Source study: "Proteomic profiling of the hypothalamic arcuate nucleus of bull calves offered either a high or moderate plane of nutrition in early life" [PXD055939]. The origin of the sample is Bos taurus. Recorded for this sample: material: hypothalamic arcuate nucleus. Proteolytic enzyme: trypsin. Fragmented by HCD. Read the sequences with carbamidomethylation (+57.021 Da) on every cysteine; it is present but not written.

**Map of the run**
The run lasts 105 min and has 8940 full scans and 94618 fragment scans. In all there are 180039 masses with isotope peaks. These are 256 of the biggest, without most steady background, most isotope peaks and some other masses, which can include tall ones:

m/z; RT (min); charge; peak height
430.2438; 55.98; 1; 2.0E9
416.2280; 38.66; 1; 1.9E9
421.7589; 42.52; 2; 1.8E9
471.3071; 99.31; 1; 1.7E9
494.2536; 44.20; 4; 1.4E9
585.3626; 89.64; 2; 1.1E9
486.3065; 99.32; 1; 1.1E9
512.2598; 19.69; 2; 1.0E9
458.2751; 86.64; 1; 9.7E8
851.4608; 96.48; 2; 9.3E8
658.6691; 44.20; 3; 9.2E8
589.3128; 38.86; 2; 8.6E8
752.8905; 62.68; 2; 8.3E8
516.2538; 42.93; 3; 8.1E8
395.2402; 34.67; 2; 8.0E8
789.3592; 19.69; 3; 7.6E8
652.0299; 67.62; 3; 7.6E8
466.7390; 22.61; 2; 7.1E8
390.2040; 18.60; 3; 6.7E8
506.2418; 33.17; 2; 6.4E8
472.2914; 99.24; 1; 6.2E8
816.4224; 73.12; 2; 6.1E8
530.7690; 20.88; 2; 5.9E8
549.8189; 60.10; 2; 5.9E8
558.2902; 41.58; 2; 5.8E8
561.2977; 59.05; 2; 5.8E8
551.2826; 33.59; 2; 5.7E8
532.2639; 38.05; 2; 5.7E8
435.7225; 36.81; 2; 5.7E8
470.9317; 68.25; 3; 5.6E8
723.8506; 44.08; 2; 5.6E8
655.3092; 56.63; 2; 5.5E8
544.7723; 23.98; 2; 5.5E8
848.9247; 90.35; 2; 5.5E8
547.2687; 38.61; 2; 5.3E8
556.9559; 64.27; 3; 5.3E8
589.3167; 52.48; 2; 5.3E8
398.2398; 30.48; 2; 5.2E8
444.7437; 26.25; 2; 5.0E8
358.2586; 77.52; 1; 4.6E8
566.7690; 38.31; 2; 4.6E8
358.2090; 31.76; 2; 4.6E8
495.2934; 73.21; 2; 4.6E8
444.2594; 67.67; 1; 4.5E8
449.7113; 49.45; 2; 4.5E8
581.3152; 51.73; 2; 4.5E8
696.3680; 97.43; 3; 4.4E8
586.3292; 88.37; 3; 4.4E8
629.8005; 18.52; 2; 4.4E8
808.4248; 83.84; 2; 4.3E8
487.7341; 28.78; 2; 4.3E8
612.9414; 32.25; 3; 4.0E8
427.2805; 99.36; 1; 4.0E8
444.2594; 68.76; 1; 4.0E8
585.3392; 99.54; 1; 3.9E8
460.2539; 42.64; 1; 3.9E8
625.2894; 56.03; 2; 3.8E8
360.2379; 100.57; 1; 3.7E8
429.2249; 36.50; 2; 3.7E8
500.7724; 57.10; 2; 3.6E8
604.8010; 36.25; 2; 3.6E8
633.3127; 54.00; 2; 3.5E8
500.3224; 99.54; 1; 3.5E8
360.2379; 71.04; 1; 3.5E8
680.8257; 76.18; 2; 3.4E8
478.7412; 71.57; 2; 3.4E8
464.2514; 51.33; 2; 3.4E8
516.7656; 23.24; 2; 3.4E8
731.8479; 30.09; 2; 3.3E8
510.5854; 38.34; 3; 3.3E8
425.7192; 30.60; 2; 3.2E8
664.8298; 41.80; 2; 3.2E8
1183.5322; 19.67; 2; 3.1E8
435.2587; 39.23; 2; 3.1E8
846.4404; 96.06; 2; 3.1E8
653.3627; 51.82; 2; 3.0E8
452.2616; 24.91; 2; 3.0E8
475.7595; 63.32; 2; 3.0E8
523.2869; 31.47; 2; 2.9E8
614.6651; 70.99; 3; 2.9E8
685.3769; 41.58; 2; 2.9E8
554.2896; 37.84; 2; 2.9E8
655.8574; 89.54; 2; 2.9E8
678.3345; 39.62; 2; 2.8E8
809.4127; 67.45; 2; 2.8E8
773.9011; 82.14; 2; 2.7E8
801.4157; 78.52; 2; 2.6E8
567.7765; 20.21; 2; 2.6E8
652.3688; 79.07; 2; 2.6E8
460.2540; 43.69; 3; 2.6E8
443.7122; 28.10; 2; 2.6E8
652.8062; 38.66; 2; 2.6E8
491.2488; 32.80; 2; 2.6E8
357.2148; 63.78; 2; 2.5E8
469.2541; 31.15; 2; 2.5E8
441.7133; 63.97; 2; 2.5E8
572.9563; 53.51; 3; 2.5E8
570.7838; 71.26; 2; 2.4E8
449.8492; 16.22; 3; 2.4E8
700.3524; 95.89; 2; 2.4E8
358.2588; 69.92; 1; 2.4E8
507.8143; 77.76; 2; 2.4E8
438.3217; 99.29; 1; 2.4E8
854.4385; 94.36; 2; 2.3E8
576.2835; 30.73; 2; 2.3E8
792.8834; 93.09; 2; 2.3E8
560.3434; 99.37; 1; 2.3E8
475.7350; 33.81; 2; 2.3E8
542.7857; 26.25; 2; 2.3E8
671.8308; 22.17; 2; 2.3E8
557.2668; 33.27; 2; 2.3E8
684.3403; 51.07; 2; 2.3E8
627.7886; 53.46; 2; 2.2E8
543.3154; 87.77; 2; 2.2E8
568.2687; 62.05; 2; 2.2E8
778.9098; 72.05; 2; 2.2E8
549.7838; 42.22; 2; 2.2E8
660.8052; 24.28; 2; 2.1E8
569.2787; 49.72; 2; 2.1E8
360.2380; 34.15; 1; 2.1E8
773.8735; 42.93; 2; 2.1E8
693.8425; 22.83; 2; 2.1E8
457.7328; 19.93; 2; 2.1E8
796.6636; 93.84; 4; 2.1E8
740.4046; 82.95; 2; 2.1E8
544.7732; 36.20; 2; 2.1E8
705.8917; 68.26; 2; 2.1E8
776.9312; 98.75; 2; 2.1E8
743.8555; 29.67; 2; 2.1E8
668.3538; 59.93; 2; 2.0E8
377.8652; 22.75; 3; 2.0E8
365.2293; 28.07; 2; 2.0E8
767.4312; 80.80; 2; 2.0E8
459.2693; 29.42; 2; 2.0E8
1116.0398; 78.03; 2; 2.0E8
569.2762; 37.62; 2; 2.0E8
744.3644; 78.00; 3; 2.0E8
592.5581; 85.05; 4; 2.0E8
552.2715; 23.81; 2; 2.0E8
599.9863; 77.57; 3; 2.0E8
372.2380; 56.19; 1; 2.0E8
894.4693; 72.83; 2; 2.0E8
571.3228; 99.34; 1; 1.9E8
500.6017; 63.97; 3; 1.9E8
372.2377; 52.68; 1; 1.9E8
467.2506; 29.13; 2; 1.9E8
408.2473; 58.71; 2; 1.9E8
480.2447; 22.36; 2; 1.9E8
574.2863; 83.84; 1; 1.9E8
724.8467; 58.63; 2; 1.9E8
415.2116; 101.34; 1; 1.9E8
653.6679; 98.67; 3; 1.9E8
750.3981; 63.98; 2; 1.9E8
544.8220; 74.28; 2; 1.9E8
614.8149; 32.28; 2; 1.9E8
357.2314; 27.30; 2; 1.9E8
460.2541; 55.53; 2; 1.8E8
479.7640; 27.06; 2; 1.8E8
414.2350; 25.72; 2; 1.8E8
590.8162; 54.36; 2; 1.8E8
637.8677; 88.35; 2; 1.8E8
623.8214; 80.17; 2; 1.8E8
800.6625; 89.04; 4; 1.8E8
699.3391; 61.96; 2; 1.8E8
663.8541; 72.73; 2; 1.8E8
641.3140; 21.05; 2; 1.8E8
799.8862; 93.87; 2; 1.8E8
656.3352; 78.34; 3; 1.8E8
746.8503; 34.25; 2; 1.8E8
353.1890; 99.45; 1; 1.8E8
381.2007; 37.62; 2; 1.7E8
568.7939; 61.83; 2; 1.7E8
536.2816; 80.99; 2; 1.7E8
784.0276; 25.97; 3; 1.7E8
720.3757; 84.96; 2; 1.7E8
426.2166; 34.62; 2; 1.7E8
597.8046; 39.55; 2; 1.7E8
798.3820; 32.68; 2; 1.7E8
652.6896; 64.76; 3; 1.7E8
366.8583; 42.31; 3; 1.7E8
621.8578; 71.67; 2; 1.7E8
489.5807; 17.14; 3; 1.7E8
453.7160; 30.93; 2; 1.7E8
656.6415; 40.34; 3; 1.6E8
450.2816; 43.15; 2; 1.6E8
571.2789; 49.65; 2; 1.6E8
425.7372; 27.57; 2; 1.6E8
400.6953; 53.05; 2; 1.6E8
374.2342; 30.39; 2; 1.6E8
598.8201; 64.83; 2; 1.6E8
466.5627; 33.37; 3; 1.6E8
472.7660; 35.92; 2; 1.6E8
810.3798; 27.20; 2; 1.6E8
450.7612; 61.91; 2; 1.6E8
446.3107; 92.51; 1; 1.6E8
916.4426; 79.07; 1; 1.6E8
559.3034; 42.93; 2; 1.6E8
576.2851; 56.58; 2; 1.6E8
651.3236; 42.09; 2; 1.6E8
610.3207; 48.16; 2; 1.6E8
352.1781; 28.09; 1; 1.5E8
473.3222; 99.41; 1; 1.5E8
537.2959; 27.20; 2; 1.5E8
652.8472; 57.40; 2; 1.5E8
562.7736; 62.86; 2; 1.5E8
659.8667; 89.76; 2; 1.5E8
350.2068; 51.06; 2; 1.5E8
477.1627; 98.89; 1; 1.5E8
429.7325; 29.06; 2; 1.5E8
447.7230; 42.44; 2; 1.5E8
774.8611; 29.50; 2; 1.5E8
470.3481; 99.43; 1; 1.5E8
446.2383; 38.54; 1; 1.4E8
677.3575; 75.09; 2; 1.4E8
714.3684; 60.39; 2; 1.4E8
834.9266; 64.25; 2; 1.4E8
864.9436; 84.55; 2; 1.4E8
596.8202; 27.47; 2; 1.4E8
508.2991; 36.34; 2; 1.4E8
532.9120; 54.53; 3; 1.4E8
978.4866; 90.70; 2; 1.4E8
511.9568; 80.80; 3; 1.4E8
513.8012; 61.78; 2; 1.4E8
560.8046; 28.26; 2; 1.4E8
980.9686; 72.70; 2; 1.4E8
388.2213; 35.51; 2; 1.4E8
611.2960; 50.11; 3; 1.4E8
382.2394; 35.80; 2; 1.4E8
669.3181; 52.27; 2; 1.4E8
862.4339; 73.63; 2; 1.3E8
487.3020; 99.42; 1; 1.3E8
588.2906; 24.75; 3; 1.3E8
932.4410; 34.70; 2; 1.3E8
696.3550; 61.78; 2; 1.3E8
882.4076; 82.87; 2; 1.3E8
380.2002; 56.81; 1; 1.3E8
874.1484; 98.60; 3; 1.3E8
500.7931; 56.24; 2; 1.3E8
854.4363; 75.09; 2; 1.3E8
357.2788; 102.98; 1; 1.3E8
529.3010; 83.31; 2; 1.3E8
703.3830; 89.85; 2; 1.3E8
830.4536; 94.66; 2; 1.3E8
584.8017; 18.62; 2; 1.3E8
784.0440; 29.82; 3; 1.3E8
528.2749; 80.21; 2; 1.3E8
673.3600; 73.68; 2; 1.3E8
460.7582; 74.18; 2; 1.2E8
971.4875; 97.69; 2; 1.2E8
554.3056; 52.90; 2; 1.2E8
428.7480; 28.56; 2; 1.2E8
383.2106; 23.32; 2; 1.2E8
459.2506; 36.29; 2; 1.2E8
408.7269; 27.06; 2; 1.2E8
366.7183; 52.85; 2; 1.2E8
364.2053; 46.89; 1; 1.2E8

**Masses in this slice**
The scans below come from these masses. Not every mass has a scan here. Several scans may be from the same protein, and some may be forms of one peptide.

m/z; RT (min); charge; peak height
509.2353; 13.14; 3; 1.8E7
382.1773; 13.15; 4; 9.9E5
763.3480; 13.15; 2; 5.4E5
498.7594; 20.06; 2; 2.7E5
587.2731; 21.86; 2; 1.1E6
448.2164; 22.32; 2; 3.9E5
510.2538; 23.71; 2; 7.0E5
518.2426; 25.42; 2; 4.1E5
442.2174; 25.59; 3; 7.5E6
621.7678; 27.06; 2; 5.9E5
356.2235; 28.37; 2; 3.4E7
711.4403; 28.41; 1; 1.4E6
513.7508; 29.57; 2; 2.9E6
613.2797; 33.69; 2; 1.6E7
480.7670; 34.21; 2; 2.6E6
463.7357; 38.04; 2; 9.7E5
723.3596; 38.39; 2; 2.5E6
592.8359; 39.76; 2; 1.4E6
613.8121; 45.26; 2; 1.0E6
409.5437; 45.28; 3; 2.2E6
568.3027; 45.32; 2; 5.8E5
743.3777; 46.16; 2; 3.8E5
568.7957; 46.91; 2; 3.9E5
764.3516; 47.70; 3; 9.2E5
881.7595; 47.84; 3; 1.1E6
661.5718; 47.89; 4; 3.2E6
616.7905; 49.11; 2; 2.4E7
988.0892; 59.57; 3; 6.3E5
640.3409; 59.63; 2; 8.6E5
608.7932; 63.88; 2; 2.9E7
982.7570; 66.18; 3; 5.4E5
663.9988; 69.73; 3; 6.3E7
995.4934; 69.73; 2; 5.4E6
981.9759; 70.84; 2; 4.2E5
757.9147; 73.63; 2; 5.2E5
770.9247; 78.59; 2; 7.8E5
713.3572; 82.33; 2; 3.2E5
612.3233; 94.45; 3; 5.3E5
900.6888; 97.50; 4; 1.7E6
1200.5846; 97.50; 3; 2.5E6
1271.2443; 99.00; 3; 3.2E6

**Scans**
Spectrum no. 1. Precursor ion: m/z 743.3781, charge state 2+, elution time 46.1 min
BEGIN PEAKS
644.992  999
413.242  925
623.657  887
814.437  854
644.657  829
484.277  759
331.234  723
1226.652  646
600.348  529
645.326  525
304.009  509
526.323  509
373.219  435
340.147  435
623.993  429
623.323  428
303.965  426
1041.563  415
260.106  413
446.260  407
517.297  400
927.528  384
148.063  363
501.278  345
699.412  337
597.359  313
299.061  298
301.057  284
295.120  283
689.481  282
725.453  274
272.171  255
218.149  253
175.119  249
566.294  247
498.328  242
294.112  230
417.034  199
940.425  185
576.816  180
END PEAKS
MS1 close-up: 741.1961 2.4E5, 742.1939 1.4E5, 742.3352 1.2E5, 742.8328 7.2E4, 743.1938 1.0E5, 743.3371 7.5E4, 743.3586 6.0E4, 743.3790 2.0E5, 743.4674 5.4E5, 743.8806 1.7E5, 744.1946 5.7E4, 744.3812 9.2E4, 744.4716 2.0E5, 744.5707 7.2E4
Peaks accounted for: 814.437 y7 | 1226.652 y11 | 600.348 y5 | 373.219 y3 | 1041.563 y9 | 260.106 b2 | 927.528 y8 | 501.278 y4 | 699.412 y6 | 272.171 y2 | 175.119 y1
Possible sequences:
1. VCGQNLDVVQTPR	99%
From: Plexin B1 (PLXNB1, E1B7F6)

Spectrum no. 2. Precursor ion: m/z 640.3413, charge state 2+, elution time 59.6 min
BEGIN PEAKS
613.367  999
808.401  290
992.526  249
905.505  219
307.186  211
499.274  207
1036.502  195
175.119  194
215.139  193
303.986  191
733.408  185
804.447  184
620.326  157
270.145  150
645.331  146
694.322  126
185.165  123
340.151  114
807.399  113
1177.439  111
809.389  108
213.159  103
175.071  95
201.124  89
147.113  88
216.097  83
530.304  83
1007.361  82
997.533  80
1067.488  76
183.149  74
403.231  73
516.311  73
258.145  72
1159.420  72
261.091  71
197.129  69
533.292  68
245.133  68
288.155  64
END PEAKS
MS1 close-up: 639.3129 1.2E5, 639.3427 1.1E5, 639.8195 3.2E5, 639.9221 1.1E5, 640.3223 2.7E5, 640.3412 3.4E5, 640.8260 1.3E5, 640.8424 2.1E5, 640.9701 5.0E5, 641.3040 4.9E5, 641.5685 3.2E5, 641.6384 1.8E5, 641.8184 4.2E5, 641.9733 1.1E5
Peaks accounted for: 992.526 y10 | 733.408 y7 | 804.447 y8 | 620.326 y6 | 270.145 b3-H2O | 175.071 b2 | 147.113 y1 | 258.145 y2-H2O | 533.292 y5 | 288.155 b3
Possible sequences:
1. SSLSTALSSGLEK	99%
From: Rab11 family-interacting protein 5 (RAB11FIP5, E1BNE5)

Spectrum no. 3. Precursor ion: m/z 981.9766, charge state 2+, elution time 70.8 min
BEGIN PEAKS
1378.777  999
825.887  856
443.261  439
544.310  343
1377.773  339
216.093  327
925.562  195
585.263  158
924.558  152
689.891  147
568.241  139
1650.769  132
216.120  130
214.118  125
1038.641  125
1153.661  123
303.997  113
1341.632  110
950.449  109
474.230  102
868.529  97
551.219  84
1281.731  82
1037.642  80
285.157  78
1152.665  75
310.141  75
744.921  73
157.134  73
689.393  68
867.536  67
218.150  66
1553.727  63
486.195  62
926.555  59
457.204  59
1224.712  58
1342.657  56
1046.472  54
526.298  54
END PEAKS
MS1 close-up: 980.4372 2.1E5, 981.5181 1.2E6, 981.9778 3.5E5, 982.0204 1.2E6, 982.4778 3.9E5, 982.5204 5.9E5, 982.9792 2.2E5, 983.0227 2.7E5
Peaks accounted for: 825.887 y15 2+ | 1650.769 y15 | 1341.632 y12 | 157.134 a2 | 218.150 y2 | 1553.727 y14
Possible sequences:
1. ALQPPDPQAAFSYEETAK	60%
2. other	40%
From: Plexin B1 (PLXNB1, E1B7F6), if the peptide is right

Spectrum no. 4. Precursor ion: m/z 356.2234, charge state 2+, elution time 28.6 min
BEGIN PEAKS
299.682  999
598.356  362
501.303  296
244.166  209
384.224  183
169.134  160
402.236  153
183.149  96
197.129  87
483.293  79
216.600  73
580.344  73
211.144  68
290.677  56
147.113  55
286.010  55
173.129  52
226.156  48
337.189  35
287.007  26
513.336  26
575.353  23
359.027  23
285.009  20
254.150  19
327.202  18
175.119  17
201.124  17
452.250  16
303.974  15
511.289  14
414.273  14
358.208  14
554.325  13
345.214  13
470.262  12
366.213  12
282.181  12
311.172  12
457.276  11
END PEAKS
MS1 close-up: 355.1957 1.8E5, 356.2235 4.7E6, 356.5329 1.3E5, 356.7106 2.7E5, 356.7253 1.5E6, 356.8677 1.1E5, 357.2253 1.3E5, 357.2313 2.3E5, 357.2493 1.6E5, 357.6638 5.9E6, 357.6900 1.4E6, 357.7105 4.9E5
Peaks accounted for: 299.682 y6 2+ | 598.356 y6 | 501.303 y5 | 244.166 y2 | 384.224 y4-H2O | 169.134 internal PV-CO | 402.236 y4 | 183.149 a2 | 197.129 internal PV | 483.293 y5-H2O | 580.344 y6-H2O | 211.144 b2 | 290.677 y6-H2O 2+ | 147.113 y1 | 226.156 y2-H2O | 254.150 internal PVG | 327.202 y3-H2O | 452.250 internal PVGTP | 345.214 y3
Possible sequences:
1. LPVGTPK	99%
From: Secretogranin-2 (SCG2, P20616)

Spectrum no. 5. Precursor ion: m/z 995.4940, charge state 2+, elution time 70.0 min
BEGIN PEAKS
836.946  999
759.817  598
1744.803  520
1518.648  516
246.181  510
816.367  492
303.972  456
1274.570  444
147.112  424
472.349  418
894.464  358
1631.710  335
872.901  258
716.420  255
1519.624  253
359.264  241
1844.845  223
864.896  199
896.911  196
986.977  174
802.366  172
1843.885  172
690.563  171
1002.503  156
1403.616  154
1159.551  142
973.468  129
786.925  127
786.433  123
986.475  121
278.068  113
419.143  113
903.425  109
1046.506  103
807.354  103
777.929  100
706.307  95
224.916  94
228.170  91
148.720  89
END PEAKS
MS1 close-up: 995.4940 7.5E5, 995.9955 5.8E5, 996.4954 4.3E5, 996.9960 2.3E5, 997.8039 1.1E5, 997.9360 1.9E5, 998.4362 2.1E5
Peaks accounted for: 836.946 y14 2+ | 759.817 b13 2+ | 1744.803 b15 | 1518.648 b13 | 246.181 y2 | 816.367 b14 2+ | 1274.570 b11 | 147.112 y1 | 472.349 y4 | 894.464 y15 2+ | 1631.710 b14 | 872.901 b15 2+ | 716.420 y6 | 359.264 y3 | 986.977 parent-NH3 2+ | 1843.885 b16 | 1403.616 b12 | 1159.551 b10 | 786.433 y13 2+ | 986.475 parent-H2O 2+ | 419.143 b4 | 807.354 b14-H2O 2+ | 228.170 y2-H2O
Possible sequences:
1. SDDTPNRPYLDEDLLVK	99%
From: Secretogranin-2 (SCG2, P20616)

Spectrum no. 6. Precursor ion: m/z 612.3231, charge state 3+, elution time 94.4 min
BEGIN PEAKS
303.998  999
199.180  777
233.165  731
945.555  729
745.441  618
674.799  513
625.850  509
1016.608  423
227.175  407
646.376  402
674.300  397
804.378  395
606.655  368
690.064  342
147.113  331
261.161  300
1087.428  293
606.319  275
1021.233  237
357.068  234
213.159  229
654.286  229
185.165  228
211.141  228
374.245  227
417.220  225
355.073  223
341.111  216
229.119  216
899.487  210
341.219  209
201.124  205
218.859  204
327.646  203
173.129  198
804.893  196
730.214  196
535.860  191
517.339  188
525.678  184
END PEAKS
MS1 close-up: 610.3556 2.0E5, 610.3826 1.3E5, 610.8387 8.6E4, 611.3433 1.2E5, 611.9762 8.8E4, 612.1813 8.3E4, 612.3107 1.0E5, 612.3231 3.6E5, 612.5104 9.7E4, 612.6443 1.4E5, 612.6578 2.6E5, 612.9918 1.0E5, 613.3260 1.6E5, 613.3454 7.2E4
Peaks accounted for: 945.555 y8 | 745.441 y6 | 625.850 y11 2+ | 1016.608 y9 | 646.376 y5 | 606.655 parent-NH3 3+ | 147.113 y1 | 606.319 parent-H2O 3+ | 654.286 b6-H2O | 341.111 b3-NH3 | 517.339 y4
Possible sequences:
1. QNDQVSFASLVEELKK	90%
From: Kinectin 1 (KTN1, A0AAA9SFW6)

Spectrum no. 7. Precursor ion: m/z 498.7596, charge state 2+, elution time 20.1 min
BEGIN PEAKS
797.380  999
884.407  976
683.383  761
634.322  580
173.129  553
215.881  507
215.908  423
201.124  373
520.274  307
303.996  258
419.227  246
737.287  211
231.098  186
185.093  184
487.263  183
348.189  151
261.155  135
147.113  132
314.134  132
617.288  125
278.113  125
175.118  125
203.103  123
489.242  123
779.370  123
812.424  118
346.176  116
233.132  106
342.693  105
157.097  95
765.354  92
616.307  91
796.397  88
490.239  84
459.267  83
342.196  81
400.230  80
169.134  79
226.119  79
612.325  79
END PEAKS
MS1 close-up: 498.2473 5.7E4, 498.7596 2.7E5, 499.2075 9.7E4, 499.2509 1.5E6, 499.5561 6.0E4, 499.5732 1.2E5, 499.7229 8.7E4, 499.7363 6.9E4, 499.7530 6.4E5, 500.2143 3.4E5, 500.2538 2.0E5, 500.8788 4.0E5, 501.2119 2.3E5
Peaks accounted for: 683.383 y6 | 185.093 b2 | 487.263 y4 | 314.134 b3 | 175.118 y1 | 812.424 y7 | 157.097 a2 | 342.196 y6 2+ | 400.230 y3
Possible sequences:
1. SPEPVSPQR	99%
From: Rab11 family-interacting protein 5 (RAB11FIP5, E1BNE5)
Looks chimeric with: LSYNTASNK (2+, m/z 499.25): 147.113 y1 | 201.124 b2 | 261.155 y2 | 348.189 y3 | 419.227 y4 | 520.274 y5 | 797.380 y7 | 884.407 y8

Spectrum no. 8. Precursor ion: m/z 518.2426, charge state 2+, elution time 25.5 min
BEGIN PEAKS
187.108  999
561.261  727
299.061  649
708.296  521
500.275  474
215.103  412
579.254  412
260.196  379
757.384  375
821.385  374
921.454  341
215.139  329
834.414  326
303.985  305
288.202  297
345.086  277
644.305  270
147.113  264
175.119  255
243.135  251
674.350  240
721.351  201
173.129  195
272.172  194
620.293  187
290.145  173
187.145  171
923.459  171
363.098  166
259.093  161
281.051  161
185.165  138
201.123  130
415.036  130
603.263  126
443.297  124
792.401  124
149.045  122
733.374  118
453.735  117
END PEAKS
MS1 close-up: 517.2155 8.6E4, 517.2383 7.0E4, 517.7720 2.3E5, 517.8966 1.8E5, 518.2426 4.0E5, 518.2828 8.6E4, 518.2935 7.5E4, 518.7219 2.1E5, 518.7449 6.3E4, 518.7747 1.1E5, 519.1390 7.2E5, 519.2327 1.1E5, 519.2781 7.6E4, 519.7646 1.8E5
Peaks accounted for: 187.108 a2 | 708.296 y5 | 215.103 b2 | 579.254 y4 | 757.384 y6-CH4SO | 821.385 y6 | 644.305 y5-CH4SO | 175.119 y1
Possible sequences:
1. DVLEQM(+15.99)ER	99%
From: Kinectin 1 (KTN1, A0AAA9SFW6)

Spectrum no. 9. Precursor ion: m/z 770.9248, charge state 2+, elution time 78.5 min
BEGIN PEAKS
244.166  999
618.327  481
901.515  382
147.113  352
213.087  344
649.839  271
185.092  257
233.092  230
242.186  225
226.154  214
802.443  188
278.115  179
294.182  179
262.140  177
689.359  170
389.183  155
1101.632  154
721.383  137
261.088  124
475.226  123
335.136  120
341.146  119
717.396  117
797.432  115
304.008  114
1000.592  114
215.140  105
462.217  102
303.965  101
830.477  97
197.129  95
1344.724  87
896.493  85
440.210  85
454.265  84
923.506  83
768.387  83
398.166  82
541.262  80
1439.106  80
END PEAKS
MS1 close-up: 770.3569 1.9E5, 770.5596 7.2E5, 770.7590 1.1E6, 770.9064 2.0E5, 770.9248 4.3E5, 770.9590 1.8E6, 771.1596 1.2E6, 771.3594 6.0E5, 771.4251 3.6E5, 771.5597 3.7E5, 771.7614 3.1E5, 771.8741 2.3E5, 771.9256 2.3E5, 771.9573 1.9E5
Peaks accounted for: 618.327 y5 | 901.515 y8 | 147.113 y1 | 1101.632 y10 | 721.383 y14 2+ | 341.146 internal PDGA | 717.396 y6 | 1000.592 y9 | 830.477 y7 | 197.129 b2 | 1344.724 y13 | 440.210 b5 | 923.506 b10 | 541.262 b6
Possible sequences:
1. VPDGATVALVPCLTK	99%
From: Plexin B1 (PLXNB1, E1B7F6)

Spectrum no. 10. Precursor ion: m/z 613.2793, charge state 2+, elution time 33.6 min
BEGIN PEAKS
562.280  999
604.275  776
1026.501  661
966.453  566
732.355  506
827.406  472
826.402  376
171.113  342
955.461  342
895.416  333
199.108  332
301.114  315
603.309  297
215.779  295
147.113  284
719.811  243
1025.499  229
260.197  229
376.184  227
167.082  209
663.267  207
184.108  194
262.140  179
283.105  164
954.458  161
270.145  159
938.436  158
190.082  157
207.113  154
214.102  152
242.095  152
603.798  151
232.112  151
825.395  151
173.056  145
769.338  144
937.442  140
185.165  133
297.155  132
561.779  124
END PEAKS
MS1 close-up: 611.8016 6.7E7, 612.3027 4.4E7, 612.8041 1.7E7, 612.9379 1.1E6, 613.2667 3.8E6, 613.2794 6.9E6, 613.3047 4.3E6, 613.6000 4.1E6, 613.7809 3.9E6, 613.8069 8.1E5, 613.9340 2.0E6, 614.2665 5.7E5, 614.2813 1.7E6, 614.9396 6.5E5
Peaks accounted for: 604.275 parent-H2O 2+ | 966.453 y8 | 732.355 y6 | 895.416 y7 | 603.309 y5 | 147.113 y1 | 376.184 y3 | 262.140 y2 | 242.095 b2-H2O | 232.112 a2
Possible sequences:
1. QMAYENLNDK	99%
From: Secretogranin-2 (SCG2, P20616)

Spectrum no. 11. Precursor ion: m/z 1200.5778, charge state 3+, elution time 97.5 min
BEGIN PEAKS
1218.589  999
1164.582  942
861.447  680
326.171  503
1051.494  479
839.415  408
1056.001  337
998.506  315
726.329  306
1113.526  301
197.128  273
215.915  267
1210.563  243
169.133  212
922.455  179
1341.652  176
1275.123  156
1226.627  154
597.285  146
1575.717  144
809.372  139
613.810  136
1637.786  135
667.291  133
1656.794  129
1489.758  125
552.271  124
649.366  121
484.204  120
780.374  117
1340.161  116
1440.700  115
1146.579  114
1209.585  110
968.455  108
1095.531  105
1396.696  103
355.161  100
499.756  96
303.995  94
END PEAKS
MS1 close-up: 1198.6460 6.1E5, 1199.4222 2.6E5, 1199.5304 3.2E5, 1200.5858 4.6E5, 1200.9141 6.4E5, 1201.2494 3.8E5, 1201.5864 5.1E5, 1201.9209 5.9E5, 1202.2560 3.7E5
Peaks accounted for: 1218.589 y21 2+ | 1164.582 b10 | 861.447 y7 | 326.171 b3 | 1051.494 b9 | 1056.001 y18 2+ | 998.506 y8 | 726.329 internal PEQELE | 1113.526 y9 | 197.128 b2 | 169.133 a2 | 922.455 b8 | 1341.652 y11 | 1275.123 y22 2+ | 1226.627 y10 | 597.285 internal PEQEL | 809.372 b7 | 613.810 y10 2+ | 1637.786 y28 2+ | 667.291 internal PVEPED | 1656.794 y14 | 1489.758 b13 | 552.271 b5 | 649.366 y5 | 484.204 internal EPEQ | 1440.700 y12 | 1146.579 b10-H2O | 1209.585 y10-NH3 | 1095.531 y9-H2O | 355.161 internal PEQ | 499.756 y8 2+
Possible sequences:
1. PVEPEQELEIPVEPEDISEVDLDHPDLFQNK	99%
From: Secretogranin-2 (SCG2, P20616)

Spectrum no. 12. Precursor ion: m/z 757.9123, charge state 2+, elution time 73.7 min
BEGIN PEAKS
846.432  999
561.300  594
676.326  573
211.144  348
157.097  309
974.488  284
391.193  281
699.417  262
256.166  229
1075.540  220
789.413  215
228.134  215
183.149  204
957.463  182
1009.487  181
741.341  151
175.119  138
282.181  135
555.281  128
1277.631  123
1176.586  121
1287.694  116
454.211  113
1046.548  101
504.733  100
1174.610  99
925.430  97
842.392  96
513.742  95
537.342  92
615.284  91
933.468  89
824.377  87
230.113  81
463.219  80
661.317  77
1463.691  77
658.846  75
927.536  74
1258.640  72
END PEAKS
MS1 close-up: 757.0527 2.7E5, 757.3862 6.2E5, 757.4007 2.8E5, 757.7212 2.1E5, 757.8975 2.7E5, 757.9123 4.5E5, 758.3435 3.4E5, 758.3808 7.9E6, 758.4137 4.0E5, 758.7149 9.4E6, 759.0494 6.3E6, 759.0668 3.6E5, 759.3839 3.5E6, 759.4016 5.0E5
Peaks accounted for: 228.134 b2 | 175.119 y1 | 1287.694 y11 | 1046.548 y9 | 1174.610 y10 | 933.468 y8
Possible sequences:
1. VQIQLENLESSVR	90%
From: Plexin B1 (PLXNB1, E1B7F6)

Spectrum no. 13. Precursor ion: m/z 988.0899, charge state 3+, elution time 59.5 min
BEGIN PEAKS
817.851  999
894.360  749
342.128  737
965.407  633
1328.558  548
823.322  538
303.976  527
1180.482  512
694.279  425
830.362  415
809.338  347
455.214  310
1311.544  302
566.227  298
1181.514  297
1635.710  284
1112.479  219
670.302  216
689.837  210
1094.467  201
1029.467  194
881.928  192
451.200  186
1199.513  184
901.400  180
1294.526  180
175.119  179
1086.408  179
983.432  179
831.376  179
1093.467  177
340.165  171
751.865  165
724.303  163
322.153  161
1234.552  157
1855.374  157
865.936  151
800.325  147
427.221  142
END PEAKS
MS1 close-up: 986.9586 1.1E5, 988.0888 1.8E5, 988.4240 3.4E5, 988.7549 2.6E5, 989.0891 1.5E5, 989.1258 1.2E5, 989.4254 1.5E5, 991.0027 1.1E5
Peaks accounted for: 817.851 y14 2+ | 894.360 y7 | 342.128 internal PED | 965.407 y8 | 1328.558 b12 | 823.322 y6 | 1180.482 y10 | 694.279 y5 | 830.362 y7-CH4SO | 809.338 y14-NH3 2+ | 455.214 internal PEDL | 1311.544 b12-NH3 | 566.227 y4 | 1181.514 b11-H2O | 670.302 internal PEDLSQ | 1094.467 y9 13C | 451.200 y3 | 1199.513 b11 | 901.400 y8-CH4SO | 175.119 y1 | 1093.467 y9 | 322.153 y2
Possible sequences:
1. SEPNQTENDALEPEDLSQAAEQDEM(+15.99)R	90%
From: Somatostatin (SST, F1N145)

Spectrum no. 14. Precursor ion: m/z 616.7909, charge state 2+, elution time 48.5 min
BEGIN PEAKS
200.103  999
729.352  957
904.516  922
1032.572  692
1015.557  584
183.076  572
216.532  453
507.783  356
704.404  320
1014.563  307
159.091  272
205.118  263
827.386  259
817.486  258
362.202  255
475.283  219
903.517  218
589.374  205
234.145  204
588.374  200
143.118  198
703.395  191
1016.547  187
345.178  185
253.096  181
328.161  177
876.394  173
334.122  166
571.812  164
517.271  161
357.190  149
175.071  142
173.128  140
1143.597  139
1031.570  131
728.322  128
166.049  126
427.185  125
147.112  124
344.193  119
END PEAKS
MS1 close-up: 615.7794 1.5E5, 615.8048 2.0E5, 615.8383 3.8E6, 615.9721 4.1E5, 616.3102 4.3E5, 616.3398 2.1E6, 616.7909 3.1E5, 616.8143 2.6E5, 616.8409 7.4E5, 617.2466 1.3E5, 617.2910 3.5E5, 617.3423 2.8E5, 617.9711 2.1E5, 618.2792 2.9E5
Peaks accounted for: 729.352 y6 | 159.091 imm W | 143.118 a2 | 876.394 y7 | 517.271 y4 | 357.190 b3
Possible sequences:
1. AVWM(+15.99)PDVENR	90%
From: Secretogranin-2 (SCG2, P20616)
Looks chimeric with: AQQSLDLIQSK (2+, m/z 615.84): 147.112 y1 | 200.103 b2 | 234.145 y2 | 328.161 b3 | 362.202 y3 | 588.374 y5 | 703.395 y6 | 903.517 y8 | 1031.570 y9

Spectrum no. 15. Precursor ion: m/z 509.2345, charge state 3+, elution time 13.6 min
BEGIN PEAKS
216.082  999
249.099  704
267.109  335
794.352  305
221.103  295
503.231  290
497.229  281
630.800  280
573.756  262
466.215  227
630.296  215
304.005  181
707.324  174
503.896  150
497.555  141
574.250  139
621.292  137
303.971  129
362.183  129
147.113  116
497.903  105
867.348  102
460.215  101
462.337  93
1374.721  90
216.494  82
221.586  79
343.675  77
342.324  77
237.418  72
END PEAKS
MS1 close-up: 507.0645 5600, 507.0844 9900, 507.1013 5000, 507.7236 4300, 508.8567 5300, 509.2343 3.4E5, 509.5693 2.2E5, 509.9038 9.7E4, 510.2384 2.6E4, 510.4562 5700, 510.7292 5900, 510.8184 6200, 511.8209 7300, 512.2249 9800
Peaks accounted for: 249.099 b2-H2O | 267.109 b2 | 794.352 y7 | 503.231 parent-H2O 3+ | 630.800 y11 2+ 13C | 573.756 y10 2+ | 466.215 y8 2+ | 630.296 y11 2+ | 707.324 y6 | 621.292 y11-H2O 2+ | 362.183 b3-H2O | 147.113 y1
Possible sequences:
1. EHLSQHSSQETDK	99%
From: Secretogranin-2 (SCG2, P20616)

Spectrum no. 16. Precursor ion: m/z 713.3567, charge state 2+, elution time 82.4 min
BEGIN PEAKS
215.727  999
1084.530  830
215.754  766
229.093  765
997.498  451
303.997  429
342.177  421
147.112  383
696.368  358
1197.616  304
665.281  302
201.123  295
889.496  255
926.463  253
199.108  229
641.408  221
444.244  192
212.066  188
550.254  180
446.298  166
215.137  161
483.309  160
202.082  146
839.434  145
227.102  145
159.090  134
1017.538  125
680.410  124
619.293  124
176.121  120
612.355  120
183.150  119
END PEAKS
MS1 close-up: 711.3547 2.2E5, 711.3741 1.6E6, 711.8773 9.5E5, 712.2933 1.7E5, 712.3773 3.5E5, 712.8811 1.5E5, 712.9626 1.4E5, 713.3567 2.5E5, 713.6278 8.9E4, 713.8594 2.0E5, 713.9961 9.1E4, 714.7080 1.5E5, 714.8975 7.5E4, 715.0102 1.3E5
Peaks accounted for: 1084.530 y10 | 229.093 b2 | 997.498 y9 | 342.177 b3 | 147.112 y1 | 1197.616 y11 | 201.123 internal LS | 926.463 y8 | 212.066 b2-NH3 | 446.298 y4 | 839.434 y7
Possible sequences:
1. NNLSASMFDLSVK	99%
From: Rab11 family-interacting protein 5 (RAB11FIP5, E1BNE5)

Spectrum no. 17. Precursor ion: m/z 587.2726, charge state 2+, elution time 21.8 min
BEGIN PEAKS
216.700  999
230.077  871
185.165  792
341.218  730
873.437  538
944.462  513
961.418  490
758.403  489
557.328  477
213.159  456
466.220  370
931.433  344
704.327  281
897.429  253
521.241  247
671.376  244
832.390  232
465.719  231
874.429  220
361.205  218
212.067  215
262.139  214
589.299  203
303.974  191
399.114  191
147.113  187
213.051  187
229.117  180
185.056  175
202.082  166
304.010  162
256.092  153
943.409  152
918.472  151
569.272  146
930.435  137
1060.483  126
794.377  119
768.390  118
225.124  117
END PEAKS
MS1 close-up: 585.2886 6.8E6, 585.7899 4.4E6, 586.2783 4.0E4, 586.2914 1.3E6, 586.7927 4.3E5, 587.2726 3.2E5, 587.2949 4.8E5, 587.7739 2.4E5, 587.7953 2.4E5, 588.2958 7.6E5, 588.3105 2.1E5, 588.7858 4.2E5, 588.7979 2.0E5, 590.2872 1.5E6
Peaks accounted for: 230.077 b2 | 873.437 y8 | 944.462 y9 | 758.403 y7 | 557.328 y5 | 521.241 y10-NH3 2+ | 671.376 y6 | 361.205 y3 | 212.067 b2-H2O | 262.139 y2 | 399.114 b4-NH3 | 147.113 y1 | 213.051 b2-NH3 | 202.082 a2
Possible sequences:
1. DNADSNPVVDK	99%
From: Kinectin 1 (KTN1, A0AAA9SFW6)

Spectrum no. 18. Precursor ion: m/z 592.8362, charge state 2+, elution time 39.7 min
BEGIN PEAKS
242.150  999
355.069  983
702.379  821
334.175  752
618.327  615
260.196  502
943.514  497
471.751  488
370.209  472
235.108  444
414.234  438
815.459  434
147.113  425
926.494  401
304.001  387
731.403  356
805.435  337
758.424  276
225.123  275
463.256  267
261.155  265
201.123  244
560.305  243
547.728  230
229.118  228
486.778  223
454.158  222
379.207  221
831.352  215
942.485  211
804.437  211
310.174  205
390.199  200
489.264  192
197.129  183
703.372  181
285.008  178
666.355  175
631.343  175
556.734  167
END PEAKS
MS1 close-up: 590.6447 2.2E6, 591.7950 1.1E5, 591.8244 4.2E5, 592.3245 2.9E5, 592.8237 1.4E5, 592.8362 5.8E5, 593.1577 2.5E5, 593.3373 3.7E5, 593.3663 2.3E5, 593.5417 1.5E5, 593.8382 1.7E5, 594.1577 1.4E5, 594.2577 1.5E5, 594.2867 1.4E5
Peaks accounted for: 242.150 b2 | 702.379 y7 | 943.514 y9 | 370.209 b3 | 815.459 y8 | 147.113 y1 | 926.494 y9-NH3 | 225.123 b2-NH3 | 463.256 y9-H2O 2+ | 261.155 y2 | 560.305 y5 | 390.199 y3 | 489.264 y4 | 631.343 y6
Possible sequences:
1. LQQIAAAVENK	99%
From: Plexin B1 (PLXNB1, E1B7F6)

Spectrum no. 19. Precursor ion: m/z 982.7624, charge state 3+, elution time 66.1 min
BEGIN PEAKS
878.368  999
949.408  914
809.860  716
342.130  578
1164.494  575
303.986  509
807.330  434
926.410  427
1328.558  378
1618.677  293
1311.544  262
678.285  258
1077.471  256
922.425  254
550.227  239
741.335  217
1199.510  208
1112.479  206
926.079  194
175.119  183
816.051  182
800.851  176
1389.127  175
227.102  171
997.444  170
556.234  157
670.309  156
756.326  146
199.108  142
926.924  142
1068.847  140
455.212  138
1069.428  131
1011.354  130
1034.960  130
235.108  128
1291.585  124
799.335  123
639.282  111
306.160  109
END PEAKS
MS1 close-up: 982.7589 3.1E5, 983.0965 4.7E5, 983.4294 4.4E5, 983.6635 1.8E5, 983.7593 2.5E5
Against scan 13, this peptide measures about 15.98 Da lighter. The peaks in common include scan 13's b11, b12 and y1. Shifted by that mass: that scan's y5 to 678.285, y6 to 807.330, y7 to 878.368, y8 to 949.408, y9 to 1077.471.
Peaks accounted for: 878.368 y7 | 949.408 y8 | 809.860 y14 2+ | 342.130 internal PED | 1164.494 y10 | 807.330 y6 | 1328.558 b12 | 1618.677 y14 | 1311.544 b12-NH3 | 678.285 y5 | 1077.471 y9 | 550.227 y4 | 1199.510 b11 | 175.119 y1 | 800.851 y14-H2O 2+ | 227.102 internal EP | 556.234 b5 | 199.108 internal EP-CO | 455.212 internal PEDL | 639.282 y11 2+ | 306.160 y2
Possible sequences:
1. SEPNQTENDALEPEDLSQAAEQDEMR	90%
From: Somatostatin (SST, F1N145)

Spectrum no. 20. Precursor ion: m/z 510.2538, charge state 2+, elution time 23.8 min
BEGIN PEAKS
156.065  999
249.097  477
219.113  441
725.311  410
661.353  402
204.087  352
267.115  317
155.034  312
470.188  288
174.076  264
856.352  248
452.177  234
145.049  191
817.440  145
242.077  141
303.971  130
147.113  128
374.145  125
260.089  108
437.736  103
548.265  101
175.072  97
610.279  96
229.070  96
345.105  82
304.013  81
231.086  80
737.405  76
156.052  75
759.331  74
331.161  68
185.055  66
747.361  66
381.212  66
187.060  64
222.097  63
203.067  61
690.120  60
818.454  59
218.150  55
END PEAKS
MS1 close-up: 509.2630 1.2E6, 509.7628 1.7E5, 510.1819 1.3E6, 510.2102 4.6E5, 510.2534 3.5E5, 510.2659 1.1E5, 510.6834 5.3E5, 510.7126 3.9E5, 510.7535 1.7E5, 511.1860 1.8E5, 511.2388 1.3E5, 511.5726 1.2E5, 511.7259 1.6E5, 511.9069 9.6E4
Peaks accounted for: 661.353 y6 | 817.440 y8 | 242.077 b3-H2O | 147.113 y1 | 260.089 b3 | 548.265 y5 | 175.072 a2 | 185.055 b2-H2O | 203.067 b2 | 218.150 y2
Possible sequences:
1. DSGVLDQSAK	99%
From: Rab11 family-interacting protein 5 (RAB11FIP5, E1BNE5)
Looks chimeric with: YMDNDYAK (2+, m/z 510.21): 381.212 y3 | 610.279 y5 | 725.311 y6 | 856.352 y7

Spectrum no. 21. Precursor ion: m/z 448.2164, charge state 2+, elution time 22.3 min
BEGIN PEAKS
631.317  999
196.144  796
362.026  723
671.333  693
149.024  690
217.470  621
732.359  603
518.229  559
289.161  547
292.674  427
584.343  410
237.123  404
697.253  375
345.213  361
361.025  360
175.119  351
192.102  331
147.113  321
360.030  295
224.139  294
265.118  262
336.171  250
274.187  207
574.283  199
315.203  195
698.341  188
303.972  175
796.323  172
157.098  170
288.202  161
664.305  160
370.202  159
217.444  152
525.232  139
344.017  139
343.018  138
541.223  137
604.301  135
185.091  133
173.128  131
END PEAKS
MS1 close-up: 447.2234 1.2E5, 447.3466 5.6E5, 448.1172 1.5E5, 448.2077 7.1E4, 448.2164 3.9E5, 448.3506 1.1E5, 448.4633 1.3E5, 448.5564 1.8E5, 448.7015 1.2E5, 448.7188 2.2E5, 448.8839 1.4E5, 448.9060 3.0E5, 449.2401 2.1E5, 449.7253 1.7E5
Peaks accounted for: 631.317 y5 | 732.359 y6 | 518.229 y4 | 289.161 y2 | 237.123 a2 | 175.119 y1 | 265.118 b2
Possible sequences:
1. YTLNDNR	99%
From: Plexin B1 (PLXNB1, E1B7F6)

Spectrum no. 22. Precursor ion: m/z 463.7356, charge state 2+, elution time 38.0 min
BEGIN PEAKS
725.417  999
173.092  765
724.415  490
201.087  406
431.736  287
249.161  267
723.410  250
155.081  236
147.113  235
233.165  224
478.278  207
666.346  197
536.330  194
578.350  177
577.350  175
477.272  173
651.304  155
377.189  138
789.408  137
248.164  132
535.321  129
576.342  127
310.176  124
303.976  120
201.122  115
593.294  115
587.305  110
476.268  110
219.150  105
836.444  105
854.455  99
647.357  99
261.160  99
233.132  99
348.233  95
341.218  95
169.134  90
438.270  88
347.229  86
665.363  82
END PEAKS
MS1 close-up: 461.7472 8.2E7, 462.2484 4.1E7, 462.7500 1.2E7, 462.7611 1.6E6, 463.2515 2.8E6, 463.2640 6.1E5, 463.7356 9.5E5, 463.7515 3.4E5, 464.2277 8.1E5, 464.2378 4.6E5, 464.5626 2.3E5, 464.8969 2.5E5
Peaks accounted for: 431.736 parent-CH4SO 2+ | 147.113 y1 | 666.346 y5 | 310.176 y2 | 233.132 a2
Possible sequences:
1. M(+15.99)LDQLYK	90%
From: Plexin B1 (PLXNB1, E1B7F6)

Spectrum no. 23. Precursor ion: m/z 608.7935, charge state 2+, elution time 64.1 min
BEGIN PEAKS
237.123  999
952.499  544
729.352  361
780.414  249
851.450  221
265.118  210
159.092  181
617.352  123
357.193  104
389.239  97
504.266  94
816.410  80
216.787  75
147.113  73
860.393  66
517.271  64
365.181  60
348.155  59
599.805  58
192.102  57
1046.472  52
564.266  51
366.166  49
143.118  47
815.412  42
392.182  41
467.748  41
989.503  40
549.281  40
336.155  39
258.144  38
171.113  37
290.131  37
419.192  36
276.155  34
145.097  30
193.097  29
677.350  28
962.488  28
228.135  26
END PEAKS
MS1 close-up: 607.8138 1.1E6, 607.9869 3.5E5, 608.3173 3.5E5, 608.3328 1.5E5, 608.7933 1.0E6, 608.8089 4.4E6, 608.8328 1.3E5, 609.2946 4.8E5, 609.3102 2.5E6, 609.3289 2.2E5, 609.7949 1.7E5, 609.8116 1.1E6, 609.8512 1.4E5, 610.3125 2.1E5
Relative to scan 14, the neutral mass is about 15.99 Da lighter. Shared peaks include that scan's b3, y4 and y6. Shifted by that mass: that scan's y7 to 860.393.
Peaks accounted for: 729.352 y6 | 159.092 imm W | 357.193 b3 | 860.393 y7 | 517.271 y4 | 365.181 y6 2+ | 1046.472 y8 | 564.266 y9-H2O 2+ | 143.118 a2 | 171.113 b2
Possible sequences:
1. AVWMPDVENR	90%
From: Secretogranin-2 (SCG2, P20616)
Looks chimeric with: TYTAYLDLEK (2+, m/z 608.81): 147.113 y1 | 265.118 b2 | 276.155 y2 | 366.166 b3 | 389.239 y3 | 504.266 y4 | 617.352 y5 | 780.414 y6 | 851.450 y7 | 952.499 y8

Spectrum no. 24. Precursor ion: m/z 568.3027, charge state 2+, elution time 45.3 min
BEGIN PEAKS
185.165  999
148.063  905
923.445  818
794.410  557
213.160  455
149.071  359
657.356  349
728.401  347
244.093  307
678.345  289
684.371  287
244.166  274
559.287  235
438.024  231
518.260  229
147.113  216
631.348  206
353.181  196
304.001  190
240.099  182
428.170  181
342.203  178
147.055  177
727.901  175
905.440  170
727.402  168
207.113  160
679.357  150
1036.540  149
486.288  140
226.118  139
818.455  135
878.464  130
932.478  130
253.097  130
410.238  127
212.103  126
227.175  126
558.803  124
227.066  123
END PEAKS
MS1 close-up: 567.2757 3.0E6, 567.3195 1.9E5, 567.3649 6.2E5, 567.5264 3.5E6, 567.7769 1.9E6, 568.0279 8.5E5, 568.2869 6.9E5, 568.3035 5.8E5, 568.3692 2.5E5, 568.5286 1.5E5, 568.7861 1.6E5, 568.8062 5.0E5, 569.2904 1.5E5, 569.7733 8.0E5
Peaks accounted for: 185.165 a2 | 923.445 y7 | 794.410 y6 | 213.160 b2 | 559.287 parent-H2O 2+ | 518.260 y4 | 147.113 y1 | 631.348 y5 | 342.203 b3 | 905.440 y7-H2O | 1036.540 y8
Possible sequences:
1. VLEYLNQEK	99%
From: Secretogranin-2 (SCG2, P20616)

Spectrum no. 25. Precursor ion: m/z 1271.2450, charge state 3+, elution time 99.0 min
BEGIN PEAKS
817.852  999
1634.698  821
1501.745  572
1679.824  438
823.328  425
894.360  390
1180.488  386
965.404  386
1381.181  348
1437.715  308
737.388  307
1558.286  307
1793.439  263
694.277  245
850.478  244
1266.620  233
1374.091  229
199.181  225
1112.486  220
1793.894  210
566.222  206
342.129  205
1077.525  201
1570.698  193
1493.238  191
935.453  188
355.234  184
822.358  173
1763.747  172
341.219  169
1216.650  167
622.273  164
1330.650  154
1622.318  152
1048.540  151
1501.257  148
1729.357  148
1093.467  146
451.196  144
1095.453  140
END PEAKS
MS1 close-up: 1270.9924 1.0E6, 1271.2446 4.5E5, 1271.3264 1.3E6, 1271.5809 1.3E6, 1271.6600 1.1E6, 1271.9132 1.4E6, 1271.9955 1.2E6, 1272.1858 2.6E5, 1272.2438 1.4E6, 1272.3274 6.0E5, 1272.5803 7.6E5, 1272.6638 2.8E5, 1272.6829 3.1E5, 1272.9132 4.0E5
Relative to scan 13, the neutral mass is about 849.47 Da heavier. The peaks in common include that scan's y4, y5, y6, y7, y8, y9, y10 and y14 2+.
Peaks accounted for: 817.852 y14 2+ | 1634.698 y14 | 823.328 y6 | 894.360 y7 | 1180.488 y10 | 965.404 y8 | 737.388 b6 | 694.277 y5 | 850.478 b7 | 566.222 y4 | 342.129 internal PED | 1570.698 y14-CH4SO | 1763.747 y15 | 1048.540 b9-H2O | 1093.467 y9 | 451.196 y3
Possible sequences:
1. YFLAELLSEPNQTENDALEPEDLSQAAEQDEM(+15.99)R	90%
From: Somatostatin (SST, F1N145)

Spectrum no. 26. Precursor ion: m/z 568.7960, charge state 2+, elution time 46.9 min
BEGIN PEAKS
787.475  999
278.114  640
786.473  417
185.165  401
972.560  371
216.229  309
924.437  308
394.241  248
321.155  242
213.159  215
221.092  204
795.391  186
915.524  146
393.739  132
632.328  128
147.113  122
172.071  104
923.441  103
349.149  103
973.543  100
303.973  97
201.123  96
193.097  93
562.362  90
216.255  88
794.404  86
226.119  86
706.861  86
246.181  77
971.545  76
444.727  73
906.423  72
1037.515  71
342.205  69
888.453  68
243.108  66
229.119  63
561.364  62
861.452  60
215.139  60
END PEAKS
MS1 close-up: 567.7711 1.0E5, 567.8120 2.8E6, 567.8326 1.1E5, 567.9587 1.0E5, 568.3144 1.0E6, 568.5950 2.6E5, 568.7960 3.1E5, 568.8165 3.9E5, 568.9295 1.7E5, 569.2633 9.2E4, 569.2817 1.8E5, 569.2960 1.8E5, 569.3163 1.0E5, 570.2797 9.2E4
Compared with scan 24, the neutral mass is about 0.99 Da heavier. Shared peaks include scan 24's b2, b3 and y1. Moved by the same mass: scan 24's y5 to 632.328, y6 to 795.391, y7 to 924.437, y8 to 1037.515.
Peaks accounted for: 185.165 a2 | 924.437 y7 | 213.159 b2 | 795.391 y6 | 632.328 y5 | 147.113 y1 | 906.423 y7-H2O | 1037.515 y8 | 342.205 b3 | 861.452 b7
Possible sequences:
1. VLEYLN(+0.98)QEK	75%
2. VLEYLNQ(+0.98)EK	25%
From: Secretogranin-2 (SCG2, P20616)

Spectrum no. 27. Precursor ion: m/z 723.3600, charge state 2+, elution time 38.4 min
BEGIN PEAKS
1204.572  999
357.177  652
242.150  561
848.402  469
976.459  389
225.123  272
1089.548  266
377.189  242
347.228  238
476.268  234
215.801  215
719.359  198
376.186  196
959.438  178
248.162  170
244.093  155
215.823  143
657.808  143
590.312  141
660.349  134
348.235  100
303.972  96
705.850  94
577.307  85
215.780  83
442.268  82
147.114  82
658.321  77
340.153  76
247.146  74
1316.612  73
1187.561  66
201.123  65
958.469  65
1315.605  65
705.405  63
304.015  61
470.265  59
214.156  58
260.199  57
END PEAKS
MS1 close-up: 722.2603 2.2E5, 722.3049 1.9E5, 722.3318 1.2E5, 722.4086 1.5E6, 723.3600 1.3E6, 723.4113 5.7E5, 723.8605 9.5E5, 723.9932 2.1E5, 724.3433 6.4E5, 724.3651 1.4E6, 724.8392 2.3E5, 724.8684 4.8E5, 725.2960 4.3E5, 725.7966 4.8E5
Peaks accounted for: 1204.572 y10 | 357.177 b3 | 242.150 b2 | 848.402 y7 | 976.459 y8 | 225.123 b2-NH3 | 1089.548 y9 | 347.228 y3 | 476.268 y4 | 719.359 y6 | 959.438 y8-NH3 | 244.093 internal QD | 657.808 y11-H2O 2+ | 590.312 y5 | 442.268 a4 | 147.114 y1 | 340.153 b3-NH3 | 1316.612 y11-NH3 13C | 1187.561 y10-NH3 | 201.123 internal SL | 1315.605 y11-NH3 | 470.265 b4 | 214.156 a2 | 260.199 y2
Possible sequences:
1. LQDLQEENESLK	99%
From: Kinectin 1 (KTN1, A0AAA9SFW6)

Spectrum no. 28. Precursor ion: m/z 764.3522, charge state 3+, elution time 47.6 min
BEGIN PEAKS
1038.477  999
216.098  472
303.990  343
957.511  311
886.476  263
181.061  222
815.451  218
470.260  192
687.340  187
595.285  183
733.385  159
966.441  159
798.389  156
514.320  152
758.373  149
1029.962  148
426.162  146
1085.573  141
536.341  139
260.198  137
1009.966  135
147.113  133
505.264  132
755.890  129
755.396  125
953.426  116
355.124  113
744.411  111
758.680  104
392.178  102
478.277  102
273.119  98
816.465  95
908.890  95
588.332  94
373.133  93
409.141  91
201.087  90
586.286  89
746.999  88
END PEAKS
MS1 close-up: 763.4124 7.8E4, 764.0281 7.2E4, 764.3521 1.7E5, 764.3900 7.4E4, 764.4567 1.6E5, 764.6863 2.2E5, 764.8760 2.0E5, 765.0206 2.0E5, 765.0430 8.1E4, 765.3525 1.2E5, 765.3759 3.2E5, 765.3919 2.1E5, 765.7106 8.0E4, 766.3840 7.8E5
Peaks accounted for: 1038.477 y18 2+ | 216.098 b2 | 966.441 y16 2+ | 1029.962 y18-NH3 2+ | 260.198 y2 | 1009.966 y17 2+ | 147.113 y1 | 355.124 internal QDE-H2O | 758.680 parent-NH3 3+ | 273.119 b3 | 588.332 y5 | 373.133 internal QDE
Possible sequences:
1. SQGSTEDDRQDENQIEQALK	90%
From: Secretogranin-2 (SCG2, P20616)

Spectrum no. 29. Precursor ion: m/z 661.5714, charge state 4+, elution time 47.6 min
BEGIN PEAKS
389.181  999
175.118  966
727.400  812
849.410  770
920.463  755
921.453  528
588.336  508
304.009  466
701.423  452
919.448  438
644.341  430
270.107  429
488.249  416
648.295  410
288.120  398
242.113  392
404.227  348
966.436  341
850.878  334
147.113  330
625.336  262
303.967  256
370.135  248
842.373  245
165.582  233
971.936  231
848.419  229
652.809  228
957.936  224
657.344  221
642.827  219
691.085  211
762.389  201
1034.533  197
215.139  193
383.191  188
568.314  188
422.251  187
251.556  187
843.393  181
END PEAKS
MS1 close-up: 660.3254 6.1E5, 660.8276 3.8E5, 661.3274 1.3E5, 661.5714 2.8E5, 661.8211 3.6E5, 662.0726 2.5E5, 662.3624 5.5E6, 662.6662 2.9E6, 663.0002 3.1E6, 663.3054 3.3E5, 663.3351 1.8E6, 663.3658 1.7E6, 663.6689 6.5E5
Compared with scan 28, the neutral mass is about 352.22 Da heavier. The peaks in common include that scan's y1, y5 and y16 2+. Moved by the same mass: that scan's b2 to 568.314 (b5 here), b3 to 625.336 (b6 here).
Peaks accounted for: 588.336 y5 | 701.423 y6 | 648.295 b17 3+ | 966.436 y16 2+ | 850.878 b15 2+ | 147.113 y1 | 625.336 b6 | 842.373 b15-NH3 2+ | 971.936 b17 2+ | 957.936 y16-NH3 2+ | 568.314 b5 | 422.251 b4-H2O
Possible sequences:
1. RVPSQGSTEDDRQDENQIEQALK	90%
From: Secretogranin-2 (SCG2, P20616)

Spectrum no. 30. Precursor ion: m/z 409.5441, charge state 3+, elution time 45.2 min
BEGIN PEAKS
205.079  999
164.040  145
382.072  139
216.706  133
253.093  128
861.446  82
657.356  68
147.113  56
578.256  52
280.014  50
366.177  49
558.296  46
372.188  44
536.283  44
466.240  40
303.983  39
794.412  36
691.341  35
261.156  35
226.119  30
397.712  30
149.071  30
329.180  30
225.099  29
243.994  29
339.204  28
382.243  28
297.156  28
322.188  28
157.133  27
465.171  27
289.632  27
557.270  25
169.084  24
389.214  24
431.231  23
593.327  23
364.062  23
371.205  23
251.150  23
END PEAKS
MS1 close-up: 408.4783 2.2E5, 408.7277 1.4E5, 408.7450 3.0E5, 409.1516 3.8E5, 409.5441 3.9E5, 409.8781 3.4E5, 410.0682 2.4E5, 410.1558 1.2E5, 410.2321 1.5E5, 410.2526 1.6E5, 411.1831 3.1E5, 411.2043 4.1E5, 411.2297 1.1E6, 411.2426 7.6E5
Peaks accounted for: 861.446 y7 | 147.113 y1 | 578.256 b5 | 366.177 b3 | 372.188 y3-NH3 | 536.283 y4 | 691.341 b6 | 261.156 y2 | 289.632 b5 2+ | 557.270 y9 2+ | 389.214 y3 | 431.231 y7 2+ | 371.205 y3-H2O
Possible sequences:
1. LDHPDLFQNK	99%
From: Secretogranin-2 (SCG2, P20616)

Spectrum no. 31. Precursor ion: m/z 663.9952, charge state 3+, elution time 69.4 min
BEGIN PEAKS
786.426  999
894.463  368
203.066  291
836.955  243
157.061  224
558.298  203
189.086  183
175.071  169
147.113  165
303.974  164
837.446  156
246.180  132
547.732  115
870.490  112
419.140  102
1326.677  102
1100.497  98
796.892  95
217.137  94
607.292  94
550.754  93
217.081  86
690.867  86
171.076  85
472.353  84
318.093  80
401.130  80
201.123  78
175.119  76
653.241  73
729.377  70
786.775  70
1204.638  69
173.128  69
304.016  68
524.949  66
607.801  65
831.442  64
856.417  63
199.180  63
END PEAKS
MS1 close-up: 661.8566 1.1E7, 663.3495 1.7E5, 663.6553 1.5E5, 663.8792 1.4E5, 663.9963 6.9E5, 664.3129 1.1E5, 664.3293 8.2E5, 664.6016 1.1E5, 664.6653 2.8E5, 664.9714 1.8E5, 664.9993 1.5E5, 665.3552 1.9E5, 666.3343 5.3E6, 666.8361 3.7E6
The same neutral mass as scan 5, at another charge. The peaks in common include that scan's b4, y1, y2, y4, y13 2+, y14 2+ and y15 2+.
Peaks accounted for: 786.426 y13 2+ | 894.463 y15 2+ | 203.066 b2 | 836.955 y14 2+ | 558.298 y14 3+ | 189.086 internal DT-CO | 175.071 a2 | 147.113 y1 | 246.180 y2 | 419.140 b4 | 217.081 internal DT | 472.353 y4 | 318.093 b3 | 401.130 b4-H2O | 729.377 y12-NH3 2+ | 1204.638 y10 | 831.442 y7
Possible sequences:
1. SDDTPNRPYLDEDLLVK	99%
From: Secretogranin-2 (SCG2, P20616)

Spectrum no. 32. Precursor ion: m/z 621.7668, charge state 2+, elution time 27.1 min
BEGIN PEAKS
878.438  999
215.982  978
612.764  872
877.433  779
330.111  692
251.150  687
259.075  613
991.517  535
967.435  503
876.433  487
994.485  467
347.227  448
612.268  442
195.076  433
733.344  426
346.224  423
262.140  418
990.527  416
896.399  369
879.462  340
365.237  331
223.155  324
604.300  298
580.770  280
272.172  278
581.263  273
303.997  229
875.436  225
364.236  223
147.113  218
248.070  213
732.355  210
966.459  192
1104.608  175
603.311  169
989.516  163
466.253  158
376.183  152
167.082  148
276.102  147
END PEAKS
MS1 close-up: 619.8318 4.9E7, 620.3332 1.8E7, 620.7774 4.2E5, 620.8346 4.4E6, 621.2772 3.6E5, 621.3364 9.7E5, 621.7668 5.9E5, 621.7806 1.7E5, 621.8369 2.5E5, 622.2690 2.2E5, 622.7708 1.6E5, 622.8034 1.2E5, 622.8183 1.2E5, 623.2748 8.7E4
Compared with scan 10, the neutral mass is about 16.97 Da heavier. Shared peaks include scan 10's y1, y2 and y3.
Peaks accounted for: 612.764 parent-H2O 2+ | 330.111 b3-NH3 | 259.075 b2-NH3 | 967.435 y8 | 262.140 y2 | 896.399 y7 | 604.300 y5 | 147.113 y1 | 376.183 y3 | 276.102 b2
Possible sequences:
1. QM(+15.99)AYEN(+0.98)LNDK	75%
2. QM(+15.99)AYENLN(+0.98)DK	10%
3. other	15%
From: Secretogranin-2 (SCG2, P20616)

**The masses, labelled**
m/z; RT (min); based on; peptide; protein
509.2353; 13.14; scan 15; EHLSQHSSQETDK; SCG2
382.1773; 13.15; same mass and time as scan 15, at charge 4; EHLSQHSSQETDK; SCG2
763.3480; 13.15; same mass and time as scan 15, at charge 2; EHLSQHSSQETDK; SCG2
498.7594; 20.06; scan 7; SPEPVSPQR; RAB11FIP5
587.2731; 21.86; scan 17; DNADSNPVVDK; KTN1
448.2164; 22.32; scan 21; YTLNDNR; PLXNB1
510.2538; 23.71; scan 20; DSGVLDQSAK; RAB11FIP5
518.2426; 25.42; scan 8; DVLEQM(+15.99)ER; KTN1
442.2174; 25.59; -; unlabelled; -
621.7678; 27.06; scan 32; QM(+15.99)AYEN(+0.98)LNDK (site uncertain); SCG2
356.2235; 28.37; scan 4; LPVGTPK; SCG2
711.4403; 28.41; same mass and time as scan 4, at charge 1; LPVGTPK; SCG2
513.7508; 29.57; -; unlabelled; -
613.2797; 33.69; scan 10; QMAYENLNDK; SCG2
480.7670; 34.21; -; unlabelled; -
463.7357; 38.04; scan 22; M(+15.99)LDQLYK; PLXNB1
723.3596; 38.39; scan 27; LQDLQEENESLK; KTN1
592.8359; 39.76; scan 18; LQQIAAAVENK; PLXNB1
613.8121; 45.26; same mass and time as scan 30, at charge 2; LDHPDLFQNK; SCG2
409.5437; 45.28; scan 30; LDHPDLFQNK; SCG2
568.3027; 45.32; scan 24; VLEYLNQEK; SCG2
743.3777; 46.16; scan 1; VCGQNLDVVQTPR; PLXNB1
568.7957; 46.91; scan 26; VLEYLN(+0.98)QEK (site uncertain); SCG2
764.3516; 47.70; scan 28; SQGSTEDDRQDENQIEQALK; SCG2
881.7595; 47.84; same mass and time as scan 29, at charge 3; RVPSQGSTEDDRQDENQIEQALK; SCG2
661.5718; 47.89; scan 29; RVPSQGSTEDDRQDENQIEQALK; SCG2
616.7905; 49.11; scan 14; AVWM(+15.99)PDVENR; SCG2
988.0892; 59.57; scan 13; SEPNQTENDALEPEDLSQAAEQDEM(+15.99)R; SST
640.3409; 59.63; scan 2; SSLSTALSSGLEK; RAB11FIP5
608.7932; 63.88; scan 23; AVWMPDVENR; SCG2
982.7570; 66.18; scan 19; SEPNQTENDALEPEDLSQAAEQDEMR; SST
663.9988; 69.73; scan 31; SDDTPNRPYLDEDLLVK; SCG2
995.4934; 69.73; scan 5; SDDTPNRPYLDEDLLVK; SCG2
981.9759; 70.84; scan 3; ALQPPDPQAAFSYEETAK (uncertain); PLXNB1, if the peptide is right
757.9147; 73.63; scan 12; VQIQLENLESSVR; PLXNB1
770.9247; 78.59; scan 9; VPDGATVALVPCLTK; PLXNB1
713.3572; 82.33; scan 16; NNLSASMFDLSVK; RAB11FIP5
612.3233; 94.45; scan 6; QNDQVSFASLVEELKK; KTN1
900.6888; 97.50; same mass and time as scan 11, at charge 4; PVEPEQELEIPVEPEDISEVDLDHPDLFQNK; SCG2
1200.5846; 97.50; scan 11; PVEPEQELEIPVEPEDISEVDLDHPDLFQNK; SCG2
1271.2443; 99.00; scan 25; YFLAELLSEPNQTENDALEPEDLSQAAEQDEM(+15.99)R; SST

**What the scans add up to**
- Scans 1, 9, 12, 18, 21 and 22: 6 peptides of Plexin B1 (PLXNB1, E1B7F6). These scans cover residues 1272-1284, 1525-1537, 1732-1738, 1784-1790, 1841-1855 and 2125-2135 of its 2139 residues. Scan 3 may belong here too.
- Scans 2, 7, 16 and 20: 4 peptides of Rab11 family-interacting protein 5 (RAB11FIP5, E1BNE5). These scans cover residues 171-183, 851-859, 1210-1222 and 1251-1260 of its 1317 residues.
- Scans 4, 5, 10, 11, 14, 15, 23, 24, 26, 28, 29, 30, 31 and 32: 10 peptides of Secretogranin-2 (SCG2, P20616). These scans cover residues 374-404, 477-496, 522-557 and 565-597 of its 613 residues.
- Scans 6, 8, 17 and 27: 4 peptides of Kinectin 1 (KTN1, A0AAA9SFW6). These scans cover residues 238-248, 728-735, 786-801 and 897-908 of its 1357 residues.
- Scans 13, 19 and 25: 2 peptides of Somatostatin (SST, F1N145). These scans cover residues 51-83 of its 116 residues.